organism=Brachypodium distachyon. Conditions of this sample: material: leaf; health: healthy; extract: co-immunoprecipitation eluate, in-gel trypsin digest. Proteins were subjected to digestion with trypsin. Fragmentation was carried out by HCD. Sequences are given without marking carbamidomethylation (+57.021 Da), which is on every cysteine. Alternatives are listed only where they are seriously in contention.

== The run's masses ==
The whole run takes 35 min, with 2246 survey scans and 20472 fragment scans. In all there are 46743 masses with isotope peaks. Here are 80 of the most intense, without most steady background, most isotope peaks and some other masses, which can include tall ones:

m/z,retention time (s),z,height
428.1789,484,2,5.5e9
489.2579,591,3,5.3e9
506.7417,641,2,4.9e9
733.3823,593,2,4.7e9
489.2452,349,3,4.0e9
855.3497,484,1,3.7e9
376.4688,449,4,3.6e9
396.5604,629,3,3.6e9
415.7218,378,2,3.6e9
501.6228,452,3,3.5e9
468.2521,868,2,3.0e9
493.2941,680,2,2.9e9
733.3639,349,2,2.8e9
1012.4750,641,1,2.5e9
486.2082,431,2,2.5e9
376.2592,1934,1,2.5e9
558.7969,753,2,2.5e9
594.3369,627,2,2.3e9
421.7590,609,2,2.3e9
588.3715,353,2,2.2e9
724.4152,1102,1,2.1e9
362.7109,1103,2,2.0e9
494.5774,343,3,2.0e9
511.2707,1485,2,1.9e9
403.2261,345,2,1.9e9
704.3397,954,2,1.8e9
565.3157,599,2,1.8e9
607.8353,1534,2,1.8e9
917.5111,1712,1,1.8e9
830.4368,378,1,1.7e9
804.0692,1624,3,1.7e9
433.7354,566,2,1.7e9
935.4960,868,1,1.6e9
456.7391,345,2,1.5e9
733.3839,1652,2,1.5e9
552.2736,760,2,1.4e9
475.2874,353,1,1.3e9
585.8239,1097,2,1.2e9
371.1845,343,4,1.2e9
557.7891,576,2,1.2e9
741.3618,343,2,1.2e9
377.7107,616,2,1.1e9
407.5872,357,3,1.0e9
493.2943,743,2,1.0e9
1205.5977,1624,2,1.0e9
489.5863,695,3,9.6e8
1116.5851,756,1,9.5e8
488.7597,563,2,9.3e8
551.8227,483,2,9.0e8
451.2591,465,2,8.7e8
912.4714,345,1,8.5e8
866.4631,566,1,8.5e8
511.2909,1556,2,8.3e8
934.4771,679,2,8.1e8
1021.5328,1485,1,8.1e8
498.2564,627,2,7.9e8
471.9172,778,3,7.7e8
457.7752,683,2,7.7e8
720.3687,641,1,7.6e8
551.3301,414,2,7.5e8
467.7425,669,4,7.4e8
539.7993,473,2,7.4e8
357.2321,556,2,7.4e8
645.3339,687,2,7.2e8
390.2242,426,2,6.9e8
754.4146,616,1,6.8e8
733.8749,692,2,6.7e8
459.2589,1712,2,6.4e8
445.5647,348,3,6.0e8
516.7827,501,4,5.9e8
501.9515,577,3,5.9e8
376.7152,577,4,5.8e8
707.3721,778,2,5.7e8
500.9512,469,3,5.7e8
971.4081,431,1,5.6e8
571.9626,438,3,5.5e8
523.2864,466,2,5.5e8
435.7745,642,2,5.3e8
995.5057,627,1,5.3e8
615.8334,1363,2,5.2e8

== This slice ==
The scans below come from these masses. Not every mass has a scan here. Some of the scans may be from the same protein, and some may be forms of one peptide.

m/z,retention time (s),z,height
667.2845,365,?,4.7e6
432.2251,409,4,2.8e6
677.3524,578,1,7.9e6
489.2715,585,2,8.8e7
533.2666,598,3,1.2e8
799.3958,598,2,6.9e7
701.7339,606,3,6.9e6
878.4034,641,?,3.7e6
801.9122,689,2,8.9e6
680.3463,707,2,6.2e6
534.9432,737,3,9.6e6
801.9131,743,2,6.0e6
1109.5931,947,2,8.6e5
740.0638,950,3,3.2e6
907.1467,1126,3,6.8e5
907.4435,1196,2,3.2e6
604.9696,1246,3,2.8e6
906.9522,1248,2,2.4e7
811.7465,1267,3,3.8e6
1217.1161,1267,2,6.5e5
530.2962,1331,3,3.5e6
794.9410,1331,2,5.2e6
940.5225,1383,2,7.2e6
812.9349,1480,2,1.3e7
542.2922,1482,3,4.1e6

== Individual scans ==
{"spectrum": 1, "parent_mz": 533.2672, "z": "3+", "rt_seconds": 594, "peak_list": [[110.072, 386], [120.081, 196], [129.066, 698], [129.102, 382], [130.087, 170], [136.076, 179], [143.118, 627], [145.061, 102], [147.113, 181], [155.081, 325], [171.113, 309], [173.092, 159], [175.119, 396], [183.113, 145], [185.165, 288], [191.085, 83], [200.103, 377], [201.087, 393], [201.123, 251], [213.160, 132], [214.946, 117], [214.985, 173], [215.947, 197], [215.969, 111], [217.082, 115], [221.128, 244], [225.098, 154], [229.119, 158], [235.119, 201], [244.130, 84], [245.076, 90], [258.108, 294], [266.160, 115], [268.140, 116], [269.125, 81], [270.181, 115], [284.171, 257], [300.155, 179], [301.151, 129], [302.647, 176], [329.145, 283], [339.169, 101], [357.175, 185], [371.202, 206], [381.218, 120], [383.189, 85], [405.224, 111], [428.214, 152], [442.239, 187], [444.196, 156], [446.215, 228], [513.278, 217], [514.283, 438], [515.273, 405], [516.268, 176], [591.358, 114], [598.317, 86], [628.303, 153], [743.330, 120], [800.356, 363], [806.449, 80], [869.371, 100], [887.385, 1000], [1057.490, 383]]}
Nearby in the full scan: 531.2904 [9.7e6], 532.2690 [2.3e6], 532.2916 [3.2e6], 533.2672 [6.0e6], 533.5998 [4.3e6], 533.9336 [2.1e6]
Peak assignments:
| m/z | ion |
|---|---|
| 887.385 | y9 |
| 129.066 | b2 |
| 110.072 | immonium H |
| 1057.490 | y11 |
| 129.102 | y1-H2O |
| 200.103 | b3 |
| 800.356 | y8 |
| 258.108 | internal-GAE |
| 329.145 | b4 |
| 284.171 | y2 |
| 513.278 | y5 |
| 371.202 | y3 |
| 442.239 | y4 |
| 357.175 | internal-GAEV |
| 147.113 | y1 |
| 300.155 | internal-AEV |
| 130.087 | y1-NH3 |
| 444.196 | y9(2+) |
| 628.303 | y6 |
| 428.214 | b5 |
| 301.151 | a4 |
| 743.330 | y7 |
| 266.160 | y2-H2O |
| 270.181 | internal-VIG |
| 869.371 | y9-H2O |
| 598.317 | b7 |
Interpretation: AGAEVIGISGDDAASHK
ID confidence: firm
Source protein: thioredoxin-dependent peroxiredoxin (LOC100838766, A0A0Q3H912)

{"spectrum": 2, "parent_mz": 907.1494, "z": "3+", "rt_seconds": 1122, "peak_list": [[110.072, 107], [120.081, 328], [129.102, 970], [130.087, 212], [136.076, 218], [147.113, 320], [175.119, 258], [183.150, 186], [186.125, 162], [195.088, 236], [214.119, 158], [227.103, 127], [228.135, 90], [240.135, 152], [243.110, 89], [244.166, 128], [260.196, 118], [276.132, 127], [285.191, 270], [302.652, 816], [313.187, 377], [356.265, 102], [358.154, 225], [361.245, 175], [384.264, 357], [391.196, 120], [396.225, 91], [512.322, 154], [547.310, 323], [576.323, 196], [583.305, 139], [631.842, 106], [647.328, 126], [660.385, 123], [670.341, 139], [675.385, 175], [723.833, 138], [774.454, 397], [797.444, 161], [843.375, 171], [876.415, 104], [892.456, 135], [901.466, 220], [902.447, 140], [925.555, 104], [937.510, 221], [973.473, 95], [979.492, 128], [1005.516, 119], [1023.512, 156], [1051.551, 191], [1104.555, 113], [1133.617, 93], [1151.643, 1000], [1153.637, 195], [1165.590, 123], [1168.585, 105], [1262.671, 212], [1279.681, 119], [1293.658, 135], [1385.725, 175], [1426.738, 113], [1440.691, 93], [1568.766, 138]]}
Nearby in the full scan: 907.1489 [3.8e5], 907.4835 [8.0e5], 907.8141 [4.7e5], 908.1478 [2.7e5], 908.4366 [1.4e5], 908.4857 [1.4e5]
Peak assignments:
| m/z | ion |
|---|---|
| 1151.643 | y10 |
| 129.102 | y1-H2O |
| 774.454 | b7 |
| 384.264 | b4 |
| 120.081 | immonium F |
| 547.310 | y5 |
| 147.113 | y1 |
| 285.191 | b3 |
| 937.510 | b8 |
| 901.466 | parent-NH3(3+) |
| 136.076 | immonium Y |
| 1262.671 | y11-NH3 |
| 130.087 | y1-NH3 |
| 576.323 | y10(2+) |
| 1051.551 | b9 |
| 361.245 | y3 |
| 675.385 | b6 |
| 186.125 | b2 |
| 797.444 | y7 |
| 512.322 | b5 |
| 583.305 | b10(2+) |
| 1568.766 | b13 |
| 1293.658 | b11 |
| 227.103 | internal-PE |
| 276.132 | internal-QF |
| 647.328 | b11(2+) |
| 1165.590 | b10 |
| 660.385 | y6 |
| 391.196 | internal-VQY |
| 1279.681 | y11 |
| 260.196 | y2 |
| 1104.555 | y18(2+) |
| 110.072 | immonium H |
| 631.842 | y11-NH3(2+) |
| 1168.585 | y19(2+) |
| 925.555 | y8 |
| 356.265 | a4 |
| 973.473 | y16(2+) |
| 1133.617 | y10-H2O |
| 228.135 | internal-VQ |
| 243.110 | internal-NQ |
Interpretation: KGVVQYVYNNQFQPEKHIGETLK
ID confidence: firm
Source protein: thioredoxin-dependent peroxiredoxin (LOC100838766, A0A0Q3H912)

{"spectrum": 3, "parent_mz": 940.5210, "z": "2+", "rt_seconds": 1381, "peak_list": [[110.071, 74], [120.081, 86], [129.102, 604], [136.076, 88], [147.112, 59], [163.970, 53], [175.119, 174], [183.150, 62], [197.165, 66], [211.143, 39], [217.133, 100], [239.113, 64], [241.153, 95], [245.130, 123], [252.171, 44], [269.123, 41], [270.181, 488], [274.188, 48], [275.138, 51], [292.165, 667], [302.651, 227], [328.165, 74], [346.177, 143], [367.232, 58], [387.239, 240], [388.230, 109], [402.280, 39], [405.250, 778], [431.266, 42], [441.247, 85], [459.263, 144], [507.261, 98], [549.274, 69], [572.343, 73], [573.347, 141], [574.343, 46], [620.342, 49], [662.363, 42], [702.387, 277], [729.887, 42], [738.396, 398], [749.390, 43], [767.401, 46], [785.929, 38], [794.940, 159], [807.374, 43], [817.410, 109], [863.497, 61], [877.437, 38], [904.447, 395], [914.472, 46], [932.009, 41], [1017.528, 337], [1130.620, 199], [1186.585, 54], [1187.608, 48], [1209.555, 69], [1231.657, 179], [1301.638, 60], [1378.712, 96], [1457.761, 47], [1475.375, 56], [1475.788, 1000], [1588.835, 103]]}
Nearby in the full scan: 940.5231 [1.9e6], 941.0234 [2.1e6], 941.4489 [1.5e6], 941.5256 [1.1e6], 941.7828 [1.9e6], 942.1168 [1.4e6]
Peak assignments:
| m/z | ion |
|---|---|
| 1475.788 | y13 |
| 405.250 | b3 |
| 292.165 | b2 |
| 738.396 | y13(2+) |
| 904.447 | y8 |
| 1017.528 | y9 |
| 702.387 | y6 |
| 387.239 | b3-H2O |
| 1130.620 | y10 |
| 1231.657 | y11 |
| 175.119 | y1 |
| 794.940 | y14(2+) |
| 459.263 | internal-LPFT |
| 346.177 | internal-PFT |
| 573.347 | y5 |
| 245.130 | internal-PF |
| 817.410 | y7 |
| 388.230 | b3-NH3 |
| 1588.835 | b14-H2O |
| 217.133 | internal-PF-CO |
| 1378.712 | y12 |
| 136.076 | immonium Y |
| 120.081 | immonium F |
| 328.165 | internal-PFT-H2O |
| 572.343 | internal-PFTLL |
| 183.150 | internal-LP-CO |
| 863.497 | b7 |
| 275.138 | b2-NH3 |
| 274.188 | y2 |
| 1457.761 | y13-H2O |
| 729.887 | y13-NH3(2+) |
| 932.009 | parent-NH3(2+) |
| 211.143 | internal-LP |
| 402.280 | y3 |
| 785.929 | y14-H2O(2+) |
Interpretation: YKLPFTLLSDEGNKVR
ID confidence: firm
Source protein: thioredoxin-dependent peroxiredoxin (LOC100838766, A0A0Q3H912)

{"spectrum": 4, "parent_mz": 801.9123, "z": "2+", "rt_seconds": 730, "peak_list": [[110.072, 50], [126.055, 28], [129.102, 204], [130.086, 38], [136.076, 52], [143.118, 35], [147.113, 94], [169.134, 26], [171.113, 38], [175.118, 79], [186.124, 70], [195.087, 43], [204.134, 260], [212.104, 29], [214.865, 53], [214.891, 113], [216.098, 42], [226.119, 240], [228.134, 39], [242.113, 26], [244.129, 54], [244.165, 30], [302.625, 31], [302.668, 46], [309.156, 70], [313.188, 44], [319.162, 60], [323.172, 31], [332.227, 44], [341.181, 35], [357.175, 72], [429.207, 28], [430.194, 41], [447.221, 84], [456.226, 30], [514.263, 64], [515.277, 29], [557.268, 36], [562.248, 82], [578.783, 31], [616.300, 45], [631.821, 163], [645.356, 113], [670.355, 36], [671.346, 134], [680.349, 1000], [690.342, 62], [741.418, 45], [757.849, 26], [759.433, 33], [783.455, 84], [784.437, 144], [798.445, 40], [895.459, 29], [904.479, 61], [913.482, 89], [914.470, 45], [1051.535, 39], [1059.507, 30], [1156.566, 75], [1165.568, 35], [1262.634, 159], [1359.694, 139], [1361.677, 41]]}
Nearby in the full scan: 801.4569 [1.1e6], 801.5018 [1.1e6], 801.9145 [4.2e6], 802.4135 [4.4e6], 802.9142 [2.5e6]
Peak assignments:
| m/z | ion |
|---|---|
| 680.349 | y12(2+) |
| 204.134 | y2 |
| 226.119 | b3-H2O |
| 129.102 | y1-H2O |
| 631.821 | y11(2+) |
| 1262.634 | y11 |
| 1359.694 | y12 |
| 671.346 | y12-H2O(2+) |
| 147.113 | y1 |
| 913.482 | b9 |
| 447.221 | y4 |
| 562.248 | y5 |
| 309.156 | internal-PPN |
| 186.124 | y2-H2O |
| 690.342 | y6 |
| 904.479 | y8 |
| 319.162 | y3 |
| 244.129 | b3 |
| 313.188 | a4 |
| 430.194 | y4-NH3 |
| 1051.535 | y9 |
| 130.086 | y1-NH3 |
| 670.355 | internal-PPNFTL |
| 1165.568 | y10 |
| 341.181 | b4 |
| 323.172 | b4-H2O |
| 456.226 | internal-PPNF |
| 895.459 | b9-H2O |
| 212.104 | internal-PN |
| 429.207 | y4-H2O |
Interpretation: GSVPPNFTLKDQDGK
ID confidence: firm
Source protein: thioredoxin-dependent peroxiredoxin (LOC100838766, A0A0Q3H912)

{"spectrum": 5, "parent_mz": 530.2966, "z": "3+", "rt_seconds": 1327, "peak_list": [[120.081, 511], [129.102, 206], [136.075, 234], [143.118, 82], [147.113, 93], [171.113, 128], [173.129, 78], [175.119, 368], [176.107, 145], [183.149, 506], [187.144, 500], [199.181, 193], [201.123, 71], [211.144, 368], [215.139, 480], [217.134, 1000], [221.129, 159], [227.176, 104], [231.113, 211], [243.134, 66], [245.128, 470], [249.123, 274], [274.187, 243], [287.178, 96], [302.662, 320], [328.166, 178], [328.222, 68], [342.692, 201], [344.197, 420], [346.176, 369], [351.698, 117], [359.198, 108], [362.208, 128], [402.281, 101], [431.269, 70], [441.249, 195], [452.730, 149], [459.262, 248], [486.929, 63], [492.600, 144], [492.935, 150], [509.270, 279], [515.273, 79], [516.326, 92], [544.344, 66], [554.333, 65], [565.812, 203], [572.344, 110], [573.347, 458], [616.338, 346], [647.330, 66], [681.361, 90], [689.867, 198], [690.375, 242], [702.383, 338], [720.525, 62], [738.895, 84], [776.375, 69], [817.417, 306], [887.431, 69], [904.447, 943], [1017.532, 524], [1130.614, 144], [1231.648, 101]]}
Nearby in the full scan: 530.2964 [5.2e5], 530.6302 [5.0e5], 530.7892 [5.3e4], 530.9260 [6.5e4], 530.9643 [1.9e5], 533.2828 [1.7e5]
Compared with scan 3, the neutral mass is about 291.16 Da lighter. Shared peaks include scan 3's y2, y3, y5, y6, y7, y8, y9 and y10. Shifted by that mass: scan 3's b7 to 572.344 (b5 here).
Peak assignments:
| m/z | ion |
|---|---|
| 217.134 | internal-PF-CO |
| 904.447 | y8 |
| 1017.532 | y9 |
| 120.081 | immonium F |
| 183.149 | a2 |
| 187.144 | internal-TL-CO |
| 215.139 | internal-TL |
| 245.128 | internal-PF |
| 573.347 | y5 |
| 344.197 | internal-FTL-H2O |
| 346.176 | internal-PFT |
| 175.119 | y1 |
| 211.144 | b2 |
| 616.338 | y11(2+) |
| 702.383 | y6 |
| 817.417 | y7 |
| 509.270 | y9(2+) |
| 249.123 | internal-FT |
| 459.262 | b4 |
| 274.187 | y2 |
| 231.113 | internal-FT-H2O |
| 565.812 | y10(2+) |
| 342.692 | y6-H2O(2+) |
| 689.867 | y12(2+) |
| 441.249 | b4-H2O |
| 199.181 | internal-LL-CO |
| 328.166 | internal-PFT-H2O |
| 221.129 | internal-FT-CO |
| 492.935 | y13(3+) 13C |
| 452.730 | y8(2+) |
| 492.600 | y13(3+) |
| 1130.614 | y10 |
| 362.208 | internal-FTL |
| 351.698 | y6(2+) |
| 572.344 | b5 |
| 227.176 | internal-LL |
| 402.281 | y3 |
| 287.178 | y5(2+) |
| 516.326 | y4 |
| 681.361 | y12-NH3(2+) |
| 173.129 | internal-LS-CO |
| 201.123 | internal-LS |
| 887.431 | y8-NH3 |
| 328.222 | internal-TLL |
| 554.333 | b5-H2O |
Interpretation: LPFTLLSDEGNKVR
ID confidence: firm
Source protein: thioredoxin-dependent peroxiredoxin (LOC100838766, A0A0Q3H912)

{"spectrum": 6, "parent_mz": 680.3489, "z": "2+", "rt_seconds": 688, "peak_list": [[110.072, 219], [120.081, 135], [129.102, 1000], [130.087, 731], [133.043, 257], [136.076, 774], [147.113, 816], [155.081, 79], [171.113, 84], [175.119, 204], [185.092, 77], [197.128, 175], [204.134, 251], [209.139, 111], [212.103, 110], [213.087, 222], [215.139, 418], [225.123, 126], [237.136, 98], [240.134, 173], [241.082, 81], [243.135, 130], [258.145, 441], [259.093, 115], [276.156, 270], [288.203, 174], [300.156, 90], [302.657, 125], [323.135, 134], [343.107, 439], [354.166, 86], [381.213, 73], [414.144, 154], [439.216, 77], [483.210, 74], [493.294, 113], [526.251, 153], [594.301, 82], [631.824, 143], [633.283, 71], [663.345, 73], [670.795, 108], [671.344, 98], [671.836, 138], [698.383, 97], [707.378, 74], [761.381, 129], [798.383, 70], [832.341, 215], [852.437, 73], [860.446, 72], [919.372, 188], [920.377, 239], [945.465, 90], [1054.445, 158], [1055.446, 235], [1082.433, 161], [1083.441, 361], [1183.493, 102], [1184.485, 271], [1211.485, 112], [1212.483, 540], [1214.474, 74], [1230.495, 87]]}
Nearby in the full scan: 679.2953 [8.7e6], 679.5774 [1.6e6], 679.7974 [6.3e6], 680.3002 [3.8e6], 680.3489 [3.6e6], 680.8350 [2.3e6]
Peak assignments:
| m/z | ion |
|---|---|
| 129.102 | y1-H2O |
| 147.113 | y1 |
| 130.087 | y1-NH3 |
| 204.134 | y2 |
| 631.824 | y11(2+) |
| 671.836 | parent-NH3(2+) |
| 120.081 | immonium F |
| 671.344 | parent-H2O(2+) |
Interpretation: PPNFTLKDQDGK
ID confidence: speculative
Alternative assignments: AVQGEEGRKEEK (speculative)
Source protein: thioredoxin-dependent peroxiredoxin (LOC100838766, A0A0Q3H912), if the peptide is right

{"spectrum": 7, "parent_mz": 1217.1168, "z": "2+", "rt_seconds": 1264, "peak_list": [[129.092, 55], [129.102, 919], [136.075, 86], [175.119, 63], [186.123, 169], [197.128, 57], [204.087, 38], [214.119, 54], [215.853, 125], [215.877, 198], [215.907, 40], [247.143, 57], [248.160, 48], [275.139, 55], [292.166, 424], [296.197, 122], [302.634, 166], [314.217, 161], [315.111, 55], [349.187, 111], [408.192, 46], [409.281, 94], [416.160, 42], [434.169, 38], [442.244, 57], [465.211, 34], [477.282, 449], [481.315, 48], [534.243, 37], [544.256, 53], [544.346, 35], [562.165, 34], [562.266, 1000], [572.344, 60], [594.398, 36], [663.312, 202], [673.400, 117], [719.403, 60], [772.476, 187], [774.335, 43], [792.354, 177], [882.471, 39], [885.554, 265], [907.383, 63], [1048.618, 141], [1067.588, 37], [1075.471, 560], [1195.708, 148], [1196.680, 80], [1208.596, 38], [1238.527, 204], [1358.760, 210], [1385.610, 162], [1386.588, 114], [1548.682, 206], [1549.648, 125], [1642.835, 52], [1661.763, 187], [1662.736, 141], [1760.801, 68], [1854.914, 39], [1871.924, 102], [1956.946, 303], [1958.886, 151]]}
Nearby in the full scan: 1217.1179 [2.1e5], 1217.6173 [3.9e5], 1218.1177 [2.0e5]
Peak assignments:
| m/z | ion |
|---|---|
| 562.266 | y5 |
| 129.102 | y1-H2O |
| 1075.471 | y10 |
| 477.282 | b4 |
| 292.166 | b2 |
| 1956.946 | y17 |
| 885.554 | b8 |
| 1358.760 | b11 |
| 1548.682 | y13 |
| 1238.527 | y11 |
| 663.312 | y6 |
| 772.476 | b7 |
| 1661.763 | y14 |
| 792.354 | y7 |
| 186.123 | internal-KG |
| 1385.610 | y12 |
| 314.217 | internal-KGK |
| 1195.708 | b10 |
| 1048.618 | b9 |
| 296.197 | internal-PVV |
| 673.400 | b6 |
| 349.187 | b3 |
| 409.281 | internal-PVVL |
| 136.075 | immonium Y |
| 1760.801 | y15 |
| 907.383 | y8 |
| 572.344 | internal-PVVLY |
| 719.403 | b12-H2O(2+) |
| 197.128 | internal-PV |
| 275.139 | b2-NH3 |
| 315.111 | internal-PGC |
| 544.256 | y5-H2O |
| 248.160 | y2 |
| 408.192 | y3 |
| 774.335 | y7-H2O |
| 416.160 | internal-TPGC |
| 1854.914 | b16-NH3 |
| 1208.596 | parent-NH3(2+) |
| 465.211 | y4 |
Interpretation: YKGKPVVLYFYPADETPGCTK
ID confidence: firm
Source protein: thioredoxin-dependent peroxiredoxin (LOC100838766, A0A0Q3H912)

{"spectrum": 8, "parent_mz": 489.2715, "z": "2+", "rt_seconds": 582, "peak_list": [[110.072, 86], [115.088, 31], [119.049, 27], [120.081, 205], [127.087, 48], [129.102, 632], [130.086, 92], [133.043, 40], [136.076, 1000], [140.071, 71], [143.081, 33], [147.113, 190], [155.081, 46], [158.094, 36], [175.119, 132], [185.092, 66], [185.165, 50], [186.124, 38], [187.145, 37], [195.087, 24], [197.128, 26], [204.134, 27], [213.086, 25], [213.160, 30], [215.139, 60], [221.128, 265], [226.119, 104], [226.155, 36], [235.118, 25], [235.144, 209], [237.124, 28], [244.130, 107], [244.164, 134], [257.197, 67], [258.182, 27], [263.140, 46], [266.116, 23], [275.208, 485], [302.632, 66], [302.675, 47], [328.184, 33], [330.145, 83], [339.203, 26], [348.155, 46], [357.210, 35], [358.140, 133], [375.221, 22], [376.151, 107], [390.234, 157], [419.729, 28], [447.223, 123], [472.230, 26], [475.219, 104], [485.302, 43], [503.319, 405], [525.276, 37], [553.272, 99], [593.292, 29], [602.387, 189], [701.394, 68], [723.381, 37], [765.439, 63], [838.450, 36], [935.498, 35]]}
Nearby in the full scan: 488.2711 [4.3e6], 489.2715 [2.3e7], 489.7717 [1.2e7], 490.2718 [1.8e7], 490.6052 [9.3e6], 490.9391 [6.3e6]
Peak assignments:
| m/z | ion |
|---|---|
| 136.076 | immonium Y |
| 129.102 | y1-H2O |
| 275.208 | y2 |
| 503.319 | y4 |
| 235.144 | internal-YV-CO |
| 147.113 | y1 |
| 602.387 | y5 |
| 390.234 | y3 |
| 358.140 | b3-H2O |
| 447.223 | a4 |
| 376.151 | b3 |
| 244.130 | internal-DK |
| 475.219 | b4 |
| 130.086 | y1-NH3 |
| 257.197 | y2-H2O |
| 185.092 | a2 |
| 185.165 | internal-VL-CO |
| 263.140 | internal-YV |
| 348.155 | a3 |
| 357.210 | internal-LDK |
| 328.184 | internal-VLD |
| 213.160 | internal-VL |
| 258.182 | y2-NH3 |
| 213.086 | b2 |
Interpretation: [Gln->pyro-Glu]-QTYVLDKK
ID confidence: firm
Source protein: thioredoxin-dependent peroxiredoxin (LOC100838766, A0A0Q3H912)

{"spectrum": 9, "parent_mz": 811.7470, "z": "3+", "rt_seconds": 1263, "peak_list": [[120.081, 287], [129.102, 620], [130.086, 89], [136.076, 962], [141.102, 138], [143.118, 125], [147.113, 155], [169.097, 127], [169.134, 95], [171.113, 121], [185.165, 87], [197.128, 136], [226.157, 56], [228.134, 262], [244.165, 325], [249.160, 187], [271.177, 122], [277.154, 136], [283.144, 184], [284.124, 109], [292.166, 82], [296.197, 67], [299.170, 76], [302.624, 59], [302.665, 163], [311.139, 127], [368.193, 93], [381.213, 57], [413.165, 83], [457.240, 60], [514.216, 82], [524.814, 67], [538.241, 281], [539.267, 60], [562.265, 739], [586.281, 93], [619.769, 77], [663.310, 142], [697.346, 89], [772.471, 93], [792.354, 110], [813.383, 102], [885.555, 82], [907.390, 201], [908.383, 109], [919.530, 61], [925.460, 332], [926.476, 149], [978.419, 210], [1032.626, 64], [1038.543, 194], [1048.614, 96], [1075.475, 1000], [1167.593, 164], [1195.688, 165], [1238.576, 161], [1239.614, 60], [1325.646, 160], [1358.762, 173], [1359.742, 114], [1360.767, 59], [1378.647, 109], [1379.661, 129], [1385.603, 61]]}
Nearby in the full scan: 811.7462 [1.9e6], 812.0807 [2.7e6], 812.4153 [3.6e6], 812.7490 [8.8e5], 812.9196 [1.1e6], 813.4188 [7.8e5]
Same neutral mass as scan 7, at another charge and at about the same time. The peaks in common include scan 7's b10, b11, y5, y6, y7, y8, y10 and y12.
Peak assignments:
| m/z | ion |
|---|---|
| 1075.475 | y10 |
| 136.076 | immonium Y |
| 562.265 | y5 |
| 129.102 | y1-H2O |
| 120.081 | immonium F |
| 538.241 | y10(2+) |
| 978.419 | y9 |
| 907.390 | y8 |
| 249.160 | internal-LY-CO |
| 283.144 | internal-YF-CO |
| 1358.762 | b11 |
| 1195.688 | b10 |
| 147.113 | y1 |
| 663.310 | y6 |
| 141.102 | internal-PA-CO |
| 277.154 | internal-LY |
| 197.128 | internal-PV |
| 311.139 | internal-YF |
| 169.097 | internal-PA |
| 792.354 | y7 |
| 284.124 | internal-PAD |
| 1048.614 | b9 |
| 169.134 | internal-PV-CO |
| 772.471 | b7 |
| 130.086 | y1-NH3 |
| 413.165 | internal-PADE |
| 885.555 | b8 |
| 514.216 | internal-PADET |
| 292.166 | b2 |
| 619.769 | y11(2+) |
| 524.814 | b9(2+) |
| 296.197 | internal-PVV |
| 1385.603 | y12 |
| 226.157 | internal-KP |
Interpretation: YKGKPVVLYFYPADETPGCTK
ID confidence: firm
Source protein: thioredoxin-dependent peroxiredoxin (LOC100838766, A0A0Q3H912)

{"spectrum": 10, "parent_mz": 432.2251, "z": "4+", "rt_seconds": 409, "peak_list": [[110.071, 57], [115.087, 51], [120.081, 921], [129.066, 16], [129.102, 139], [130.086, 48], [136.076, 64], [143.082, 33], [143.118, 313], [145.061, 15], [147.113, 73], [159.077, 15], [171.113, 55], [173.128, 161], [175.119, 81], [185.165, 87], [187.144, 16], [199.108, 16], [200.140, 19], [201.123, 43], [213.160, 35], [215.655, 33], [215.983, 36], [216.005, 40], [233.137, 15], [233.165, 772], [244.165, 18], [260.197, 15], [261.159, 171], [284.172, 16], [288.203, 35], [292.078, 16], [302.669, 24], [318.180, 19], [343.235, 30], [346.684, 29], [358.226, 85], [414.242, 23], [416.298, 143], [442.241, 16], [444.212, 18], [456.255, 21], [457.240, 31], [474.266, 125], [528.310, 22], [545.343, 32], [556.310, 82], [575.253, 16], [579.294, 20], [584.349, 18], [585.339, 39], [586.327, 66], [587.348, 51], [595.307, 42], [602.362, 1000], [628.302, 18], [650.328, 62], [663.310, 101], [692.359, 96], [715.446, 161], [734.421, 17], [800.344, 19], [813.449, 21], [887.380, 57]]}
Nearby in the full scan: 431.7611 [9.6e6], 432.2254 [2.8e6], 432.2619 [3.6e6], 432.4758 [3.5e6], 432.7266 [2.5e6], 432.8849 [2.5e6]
Compared with scan 1, this peptide measures about 128.09 Da heavier. The peaks in common include scan 1's y1, y2, y4, y6 and y9. Moved by the same mass: scan 1's b4 to 457.240 (b5 here), b5 to 556.310 (b6 here).
Peak assignments:
| m/z | ion |
|---|---|
| 120.081 | b3-H2O(2+) |
| 129.102 | y1-H2O |
| 556.310 | b6 |
| 147.113 | y1 |
| 887.380 | y9 |
| 110.071 | immonium H |
| 130.086 | y1-NH3 |
| 457.240 | b5 |
| 528.310 | a6 |
| 200.140 | b2 |
| 628.302 | y6 |
| 284.172 | y2 |
| 442.241 | y4 |
Interpretation: KAGAEVIGISGDDAASHK
ID confidence: firm
Source protein: thioredoxin-dependent peroxiredoxin (LOC100838766, A0A0Q3H912)

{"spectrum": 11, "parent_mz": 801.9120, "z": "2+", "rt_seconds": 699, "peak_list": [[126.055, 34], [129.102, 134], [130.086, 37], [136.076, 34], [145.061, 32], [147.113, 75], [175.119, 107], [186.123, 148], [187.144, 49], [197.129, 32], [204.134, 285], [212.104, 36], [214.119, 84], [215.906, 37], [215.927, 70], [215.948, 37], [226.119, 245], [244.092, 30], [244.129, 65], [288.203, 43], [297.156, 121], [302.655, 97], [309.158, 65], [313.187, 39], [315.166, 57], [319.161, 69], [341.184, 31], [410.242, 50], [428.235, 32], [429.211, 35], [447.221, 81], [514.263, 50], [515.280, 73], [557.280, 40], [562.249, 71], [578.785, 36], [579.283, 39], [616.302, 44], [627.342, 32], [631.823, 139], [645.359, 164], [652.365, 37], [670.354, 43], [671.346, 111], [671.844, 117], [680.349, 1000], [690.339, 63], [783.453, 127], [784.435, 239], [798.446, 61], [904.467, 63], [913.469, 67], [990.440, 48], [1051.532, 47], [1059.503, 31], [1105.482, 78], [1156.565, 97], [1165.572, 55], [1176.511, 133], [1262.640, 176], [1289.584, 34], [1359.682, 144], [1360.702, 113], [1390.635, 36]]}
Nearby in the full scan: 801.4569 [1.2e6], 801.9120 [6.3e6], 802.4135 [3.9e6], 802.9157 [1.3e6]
Same precursor as scan 4. Shared peaks include scan 4's y6, y8, y9, y10, y11, y11(2+), y12 and y12(2+).
Peak assignments:
| m/z | ion |
|---|---|
| 680.349 | y12(2+) |
| 204.134 | y2 |
| 226.119 | b3-H2O |
| 1262.640 | y11 |
| 186.123 | y2-H2O |
| 1359.682 | y12 |
| 631.823 | y11(2+) |
| 129.102 | y1-H2O |
| 671.844 | y12-NH3(2+) |
| 671.346 | y12-H2O(2+) |
| 447.221 | y4 |
| 147.113 | y1 |
| 562.249 | y5 |
| 319.161 | y3 |
| 913.469 | b9 |
| 309.158 | internal-PPN |
| 244.129 | b3 |
| 690.339 | y6 |
| 904.467 | y8 |
| 1165.572 | y10 |
| 1051.532 | y9 |
| 670.354 | internal-PPNFTL |
| 313.187 | a4 |
| 130.086 | y1-NH3 |
| 212.104 | internal-PN |
| 429.211 | y4-H2O |
| 145.061 | b2 |
| 197.129 | internal-VP |
| 341.184 | b4 |
| 244.092 | internal-DQ |
Interpretation: GSVPPNFTLKDQDGK
ID confidence: firm
Source protein: thioredoxin-dependent peroxiredoxin (LOC100838766, A0A0Q3H912)

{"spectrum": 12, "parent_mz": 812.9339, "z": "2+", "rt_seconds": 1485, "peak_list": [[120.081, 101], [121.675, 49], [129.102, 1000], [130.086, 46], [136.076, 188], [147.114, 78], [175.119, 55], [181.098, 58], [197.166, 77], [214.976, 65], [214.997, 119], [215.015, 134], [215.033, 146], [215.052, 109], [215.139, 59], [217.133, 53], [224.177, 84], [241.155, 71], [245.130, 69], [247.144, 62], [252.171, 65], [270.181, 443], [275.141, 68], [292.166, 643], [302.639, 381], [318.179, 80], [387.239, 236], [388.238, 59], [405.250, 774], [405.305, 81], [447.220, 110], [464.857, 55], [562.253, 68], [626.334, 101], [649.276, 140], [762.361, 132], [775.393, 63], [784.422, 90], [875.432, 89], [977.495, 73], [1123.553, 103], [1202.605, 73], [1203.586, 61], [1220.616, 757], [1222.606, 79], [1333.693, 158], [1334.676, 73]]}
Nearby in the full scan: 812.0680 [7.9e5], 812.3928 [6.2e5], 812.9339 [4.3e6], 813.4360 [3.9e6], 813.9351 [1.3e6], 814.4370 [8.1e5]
Relative to scan 3, this peptide measures about 255.17 Da lighter. The peaks in common include scan 3's b2 and b3. Shifted by that mass: scan 3's y5 to 318.179 (y3 here), y6 to 447.220 (y4 here), y8 to 649.276 (y6 here), y9 to 762.361 (y7 here), y10 to 875.432 (y8 here).
Peak assignments:
| m/z | ion |
|---|---|
| 129.102 | y1-H2O |
| 405.250 | b3 |
| 1220.616 | y11 |
| 292.166 | b2 |
| 387.239 | b3-H2O |
| 136.076 | immonium Y |
| 1333.693 | y12 |
| 649.276 | y6 |
| 762.361 | y7 |
| 447.220 | y4 |
| 1123.553 | y10 |
| 120.081 | immonium F |
| 875.432 | y8 |
| 318.179 | y3 |
| 147.114 | y1 |
| 1202.605 | y11-H2O |
| 245.130 | internal-PF |
| 275.141 | b2-NH3 |
| 562.253 | y5 |
| 1203.586 | y11-NH3 |
| 215.139 | internal-TL |
| 217.133 | internal-PF-CO |
| 130.086 | y1-NH3 |
Interpretation: YKLPFTLLSDEGNK
ID confidence: firm
Source protein: thioredoxin-dependent peroxiredoxin (LOC100838766, A0A0Q3H912)

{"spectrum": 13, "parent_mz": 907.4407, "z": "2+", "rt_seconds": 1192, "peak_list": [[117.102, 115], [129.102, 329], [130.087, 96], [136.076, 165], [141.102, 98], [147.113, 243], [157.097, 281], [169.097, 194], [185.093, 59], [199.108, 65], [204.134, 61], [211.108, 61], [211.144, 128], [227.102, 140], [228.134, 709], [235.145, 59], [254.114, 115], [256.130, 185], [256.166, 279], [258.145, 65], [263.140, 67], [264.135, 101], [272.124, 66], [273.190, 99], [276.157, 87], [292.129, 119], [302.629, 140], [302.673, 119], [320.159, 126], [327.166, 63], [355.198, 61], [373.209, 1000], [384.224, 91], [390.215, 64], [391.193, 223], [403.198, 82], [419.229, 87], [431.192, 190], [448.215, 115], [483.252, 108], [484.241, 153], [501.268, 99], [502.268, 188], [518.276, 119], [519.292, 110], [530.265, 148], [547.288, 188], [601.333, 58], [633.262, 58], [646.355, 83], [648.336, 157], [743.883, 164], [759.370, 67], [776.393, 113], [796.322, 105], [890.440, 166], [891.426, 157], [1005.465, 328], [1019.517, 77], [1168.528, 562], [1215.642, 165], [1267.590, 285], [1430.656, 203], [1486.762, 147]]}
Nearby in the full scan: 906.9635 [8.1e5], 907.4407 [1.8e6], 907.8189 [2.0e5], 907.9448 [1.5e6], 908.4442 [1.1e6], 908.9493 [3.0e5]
Peak assignments:
| m/z | ion |
|---|---|
| 373.209 | y3 |
| 228.134 | internal-VQ |
| 1168.528 | y9 |
| 129.102 | a2 |
| 1005.465 | y8 |
| 1267.590 | y10 |
| 157.097 | b2 |
| 256.166 | b3 |
| 147.113 | y1 |
| 1430.656 | y11 |
| 547.288 | b5 |
| 890.440 | y7 |
| 136.076 | immonium Y |
| 648.336 | y5 |
| 484.241 | y4-NH3 |
| 530.265 | b5-NH3 |
| 227.102 | internal-PE |
| 292.129 | internal-QY |
| 776.393 | y6 |
| 519.292 | a5 |
| 483.252 | y4-H2O |
| 264.135 | internal-QY-CO |
| 501.268 | y4 |
| 130.087 | y1-NH3 |
| 384.224 | b4 |
| 276.157 | y2 |
| 646.355 | b6 |
| 759.370 | y6-NH3 |
| 263.140 | internal-YV |
| 199.108 | internal-PE-CO |
| 258.145 | y2-H2O |
| 355.198 | y3-H2O |
| 235.145 | internal-YV-CO |
Interpretation: GVVQYVYN[Deamidated]NQFQPEK
ID confidence: tentative
Alternative assignments: GVVQYVYNN[Deamidated]QFQPEK (tentative)
Source protein: thioredoxin-dependent peroxiredoxin (LOC100838766, A0A0Q3H912)

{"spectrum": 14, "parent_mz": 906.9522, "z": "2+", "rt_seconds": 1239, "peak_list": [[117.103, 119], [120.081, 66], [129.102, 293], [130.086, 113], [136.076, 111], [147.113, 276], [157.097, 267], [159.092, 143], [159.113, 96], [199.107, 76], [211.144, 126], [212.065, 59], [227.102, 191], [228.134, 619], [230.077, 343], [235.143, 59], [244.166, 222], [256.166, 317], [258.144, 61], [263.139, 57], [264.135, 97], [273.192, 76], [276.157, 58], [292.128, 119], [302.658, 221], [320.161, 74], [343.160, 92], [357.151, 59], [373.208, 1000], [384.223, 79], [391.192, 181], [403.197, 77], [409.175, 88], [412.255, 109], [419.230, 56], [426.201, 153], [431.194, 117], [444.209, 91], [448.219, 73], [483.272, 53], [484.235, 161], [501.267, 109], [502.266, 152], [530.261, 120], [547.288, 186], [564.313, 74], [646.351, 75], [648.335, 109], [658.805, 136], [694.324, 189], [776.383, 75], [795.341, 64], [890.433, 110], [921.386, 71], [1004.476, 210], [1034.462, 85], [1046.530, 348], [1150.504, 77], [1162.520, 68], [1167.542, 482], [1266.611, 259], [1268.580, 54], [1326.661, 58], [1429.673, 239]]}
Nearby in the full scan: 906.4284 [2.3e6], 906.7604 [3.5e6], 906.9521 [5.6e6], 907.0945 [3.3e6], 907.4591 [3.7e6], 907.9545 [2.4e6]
Peak assignments:
| m/z | ion |
|---|---|
| 373.208 | y3 |
| 228.134 | internal-VQ |
| 1167.542 | y9 |
| 256.166 | b3 |
| 129.102 | a2 |
| 147.113 | y1 |
| 157.097 | b2 |
| 1266.611 | y10 |
| 1429.673 | y11 |
| 1004.476 | y8 |
| 227.102 | internal-PE |
| 547.288 | b5 |
| 484.235 | y4-NH3 |
| 426.201 | internal-YVY |
| 530.261 | b5-NH3 |
| 292.128 | internal-QY |
| 130.086 | y1-NH3 |
| 136.076 | immonium Y |
| 890.433 | y7 |
| 501.267 | y4 |
| 648.335 | y5 |
| 264.135 | internal-QY-CO |
| 384.223 | b4 |
| 199.107 | internal-PE-CO |
| 646.351 | b6 |
| 120.081 | immonium F |
| 258.144 | y2-H2O |
| 235.143 | internal-YV-CO |
| 357.151 | internal-NNQ |
| 276.157 | y2 |
| 263.139 | internal-YV |
Interpretation: GVVQYVYNNQFQPEK
ID confidence: firm
Source protein: thioredoxin-dependent peroxiredoxin (LOC100838766, A0A0Q3H912)
Looks chimeric with: DNLTLWTSDTNEDGGDEIKEAPAPK/3 at m/z 906.09, with b2 230.077, y2 244.166, b3 343.160, y4 412.255, b4 444.209, y13 1326.661

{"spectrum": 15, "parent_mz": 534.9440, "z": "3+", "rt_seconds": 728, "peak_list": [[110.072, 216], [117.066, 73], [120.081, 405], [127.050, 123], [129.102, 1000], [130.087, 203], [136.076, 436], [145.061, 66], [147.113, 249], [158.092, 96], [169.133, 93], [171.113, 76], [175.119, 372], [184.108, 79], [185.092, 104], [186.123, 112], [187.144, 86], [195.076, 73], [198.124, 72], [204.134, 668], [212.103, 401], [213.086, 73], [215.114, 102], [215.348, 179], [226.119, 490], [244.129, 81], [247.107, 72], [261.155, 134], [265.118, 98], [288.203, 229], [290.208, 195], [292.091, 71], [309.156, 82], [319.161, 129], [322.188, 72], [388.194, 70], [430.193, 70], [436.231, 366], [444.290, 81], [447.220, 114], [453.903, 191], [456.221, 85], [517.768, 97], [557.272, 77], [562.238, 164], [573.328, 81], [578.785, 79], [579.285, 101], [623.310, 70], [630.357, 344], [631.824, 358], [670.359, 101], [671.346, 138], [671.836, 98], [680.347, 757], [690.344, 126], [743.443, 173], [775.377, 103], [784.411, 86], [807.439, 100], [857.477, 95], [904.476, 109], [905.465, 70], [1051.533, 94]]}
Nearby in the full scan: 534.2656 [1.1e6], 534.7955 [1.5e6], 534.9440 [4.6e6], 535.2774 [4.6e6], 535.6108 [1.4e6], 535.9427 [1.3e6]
Same neutral mass as scan 4, in a different charge state and at about the same time. The peaks in common include scan 4's y2, y3, y4, y6, y8, y9, y11(2+) and y12(2+).
Peak assignments:
| m/z | ion |
|---|---|
| 129.102 | y1-H2O |
| 680.347 | y12(2+) |
| 204.134 | y2 |
| 226.119 | b3-H2O |
| 120.081 | immonium F |
| 631.824 | y11(2+) |
| 147.113 | y1 |
| 130.087 | y1-NH3 |
| 453.903 | y12(3+) |
| 671.346 | y12-H2O(2+) |
| 319.161 | y3 |
| 690.344 | y6 |
| 127.050 | b2-H2O |
| 447.220 | y4 |
| 186.123 | y2-H2O |
| 904.476 | y8 |
| 670.359 | internal-PPNFTL |
| 671.836 | y12-NH3(2+) |
| 1051.533 | y9 |
| 456.221 | internal-PPNF |
| 309.156 | internal-PPN |
| 244.129 | b3 |
| 557.272 | internal-PPNFT |
| 117.066 | a2 |
| 430.193 | y4-NH3 |
| 623.310 | y11-NH3(2+) |
| 145.061 | b2 |
Interpretation: GSVPPNFTLKDQDGK
ID confidence: firm
Source protein: thioredoxin-dependent peroxiredoxin (LOC100838766, A0A0Q3H912)
Looks chimeric with: NPNLGEVVAR/2 at m/z 534.80, with y1 175.119, b2 212.103, y4 444.290, y6 630.357, y7 743.443, y8 857.477

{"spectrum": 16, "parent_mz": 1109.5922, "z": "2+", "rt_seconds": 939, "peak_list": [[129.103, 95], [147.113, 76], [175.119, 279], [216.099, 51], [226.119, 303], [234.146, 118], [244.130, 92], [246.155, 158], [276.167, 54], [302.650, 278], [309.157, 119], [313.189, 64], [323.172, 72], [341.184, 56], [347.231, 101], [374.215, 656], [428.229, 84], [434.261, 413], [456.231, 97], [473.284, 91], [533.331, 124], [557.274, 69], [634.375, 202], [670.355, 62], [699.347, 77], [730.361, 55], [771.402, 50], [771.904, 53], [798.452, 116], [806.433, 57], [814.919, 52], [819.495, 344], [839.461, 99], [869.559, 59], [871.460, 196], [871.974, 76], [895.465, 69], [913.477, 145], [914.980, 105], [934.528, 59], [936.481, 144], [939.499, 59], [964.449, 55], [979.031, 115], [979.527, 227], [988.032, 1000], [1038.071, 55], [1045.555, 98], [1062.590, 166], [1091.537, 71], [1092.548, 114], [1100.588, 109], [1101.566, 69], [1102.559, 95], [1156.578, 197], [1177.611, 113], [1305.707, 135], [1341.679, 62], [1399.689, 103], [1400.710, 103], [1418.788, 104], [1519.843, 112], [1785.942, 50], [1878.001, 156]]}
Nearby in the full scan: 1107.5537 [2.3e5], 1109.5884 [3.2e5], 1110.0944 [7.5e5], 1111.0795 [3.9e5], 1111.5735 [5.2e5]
Against scan 15, this peptide measures about 615.36 Da heavier. Shared peaks include that scan's b3 and y1. Moved by the same mass: scan 15's y2 to 819.495 (y8 here), y3 to 934.528 (y9 here), y4 to 1062.590 (y10 here), y6 to 1305.707 (y12 here), y8 to 1519.843 (y14 here).
Peak assignments:
| m/z | ion |
|---|---|
| 988.032 | y18(2+) |
| 434.261 | y4 |
| 819.495 | y8 |
| 226.119 | b3-H2O |
| 979.527 | y18-NH3(2+) |
| 634.375 | y6 |
| 1062.590 | y10 |
| 1878.001 | y17 |
| 913.477 | b9 |
| 936.481 | b18(2+) |
| 1305.707 | y12 |
| 533.331 | y5 |
| 309.157 | internal-PPN |
| 234.146 | y2 |
| 979.031 | y18-H2O(2+) |
| 1177.611 | y11 |
| 1519.843 | y14 |
| 1100.588 | parent-H2O(2+) |
| 1418.788 | y13 |
| 1399.689 | b13 |
| 347.231 | y3 |
| 1045.555 | y10-NH3 |
| 129.103 | y1-H2O |
| 244.130 | b3 |
| 699.347 | b7 |
| 147.113 | y1 |
| 323.172 | b4-H2O |
| 557.274 | internal-PPNFT |
| 895.465 | b9-H2O |
| 313.189 | a4 |
| 670.355 | internal-PPNFTL |
| 934.528 | y9 |
| 939.499 | y17(2+) |
| 341.184 | b4 |
Interpretation: GSVPPNFTLKDQDGKTVSLSK
ID confidence: firm
Source protein: thioredoxin-dependent peroxiredoxin (LOC100838766, A0A0Q3H912)

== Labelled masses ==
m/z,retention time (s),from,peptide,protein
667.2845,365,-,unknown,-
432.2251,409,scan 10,KAGAEVIGISGDDAASHK,thioredoxin-dependent peroxiredoxin (A0A0Q3H912)
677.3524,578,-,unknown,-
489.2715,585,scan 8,[Gln->pyro-Glu]-QTYVLDKK,thioredoxin-dependent peroxiredoxin (A0A0Q3H912)
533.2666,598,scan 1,AGAEVIGISGDDAASHK,thioredoxin-dependent peroxiredoxin (A0A0Q3H912)
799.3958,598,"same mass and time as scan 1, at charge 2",AGAEVIGISGDDAASHK,thioredoxin-dependent peroxiredoxin (A0A0Q3H912)
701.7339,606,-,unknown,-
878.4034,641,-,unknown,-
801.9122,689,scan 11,GSVPPNFTLKDQDGK,thioredoxin-dependent peroxiredoxin (A0A0Q3H912)
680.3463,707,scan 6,PPNFTLKDQDGK (only a guess),"thioredoxin-dependent peroxiredoxin (A0A0Q3H912), if the peptide is right"
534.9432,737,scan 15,GSVPPNFTLKDQDGK,thioredoxin-dependent peroxiredoxin (A0A0Q3H912)
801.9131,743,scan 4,GSVPPNFTLKDQDGK,thioredoxin-dependent peroxiredoxin (A0A0Q3H912)
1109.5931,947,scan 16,GSVPPNFTLKDQDGKTVSLSK,thioredoxin-dependent peroxiredoxin (A0A0Q3H912)
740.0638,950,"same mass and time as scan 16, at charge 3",GSVPPNFTLKDQDGKTVSLSK,thioredoxin-dependent peroxiredoxin (A0A0Q3H912)
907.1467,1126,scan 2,KGVVQYVYNNQFQPEKHIGETLK,thioredoxin-dependent peroxiredoxin (A0A0Q3H912)
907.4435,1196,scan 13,GVVQYVYN[Deamidated]NQFQPEK (site uncertain),thioredoxin-dependent peroxiredoxin (A0A0Q3H912)
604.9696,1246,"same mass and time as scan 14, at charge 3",GVVQYVYNNQFQPEK,thioredoxin-dependent peroxiredoxin (A0A0Q3H912)
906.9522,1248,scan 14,GVVQYVYNNQFQPEK,thioredoxin-dependent peroxiredoxin (A0A0Q3H912)
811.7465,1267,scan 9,YKGKPVVLYFYPADETPGCTK,thioredoxin-dependent peroxiredoxin (A0A0Q3H912)
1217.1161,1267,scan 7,YKGKPVVLYFYPADETPGCTK,thioredoxin-dependent peroxiredoxin (A0A0Q3H912)
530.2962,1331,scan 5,LPFTLLSDEGNKVR,thioredoxin-dependent peroxiredoxin (A0A0Q3H912)
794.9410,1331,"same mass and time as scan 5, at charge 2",LPFTLLSDEGNKVR,thioredoxin-dependent peroxiredoxin (A0A0Q3H912)
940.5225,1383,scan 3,YKLPFTLLSDEGNKVR,thioredoxin-dependent peroxiredoxin (A0A0Q3H912)
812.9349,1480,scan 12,YKLPFTLLSDEGNK,thioredoxin-dependent peroxiredoxin (A0A0Q3H912)
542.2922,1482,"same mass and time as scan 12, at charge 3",YKLPFTLLSDEGNK,thioredoxin-dependent peroxiredoxin (A0A0Q3H912)

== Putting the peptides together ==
- Scans 1, 2, 3, 4, 5, 7, 8, 9, 10, 11, 12, 13, 14, 15 and 16: 11 peptides of thioredoxin-dependent peroxiredoxin (LOC100838766, A0A0Q3H912). These scans cover residues 74-115, 311-328, 334-349 and 366-395 of its 400 residues. Scan 6 may belong here too.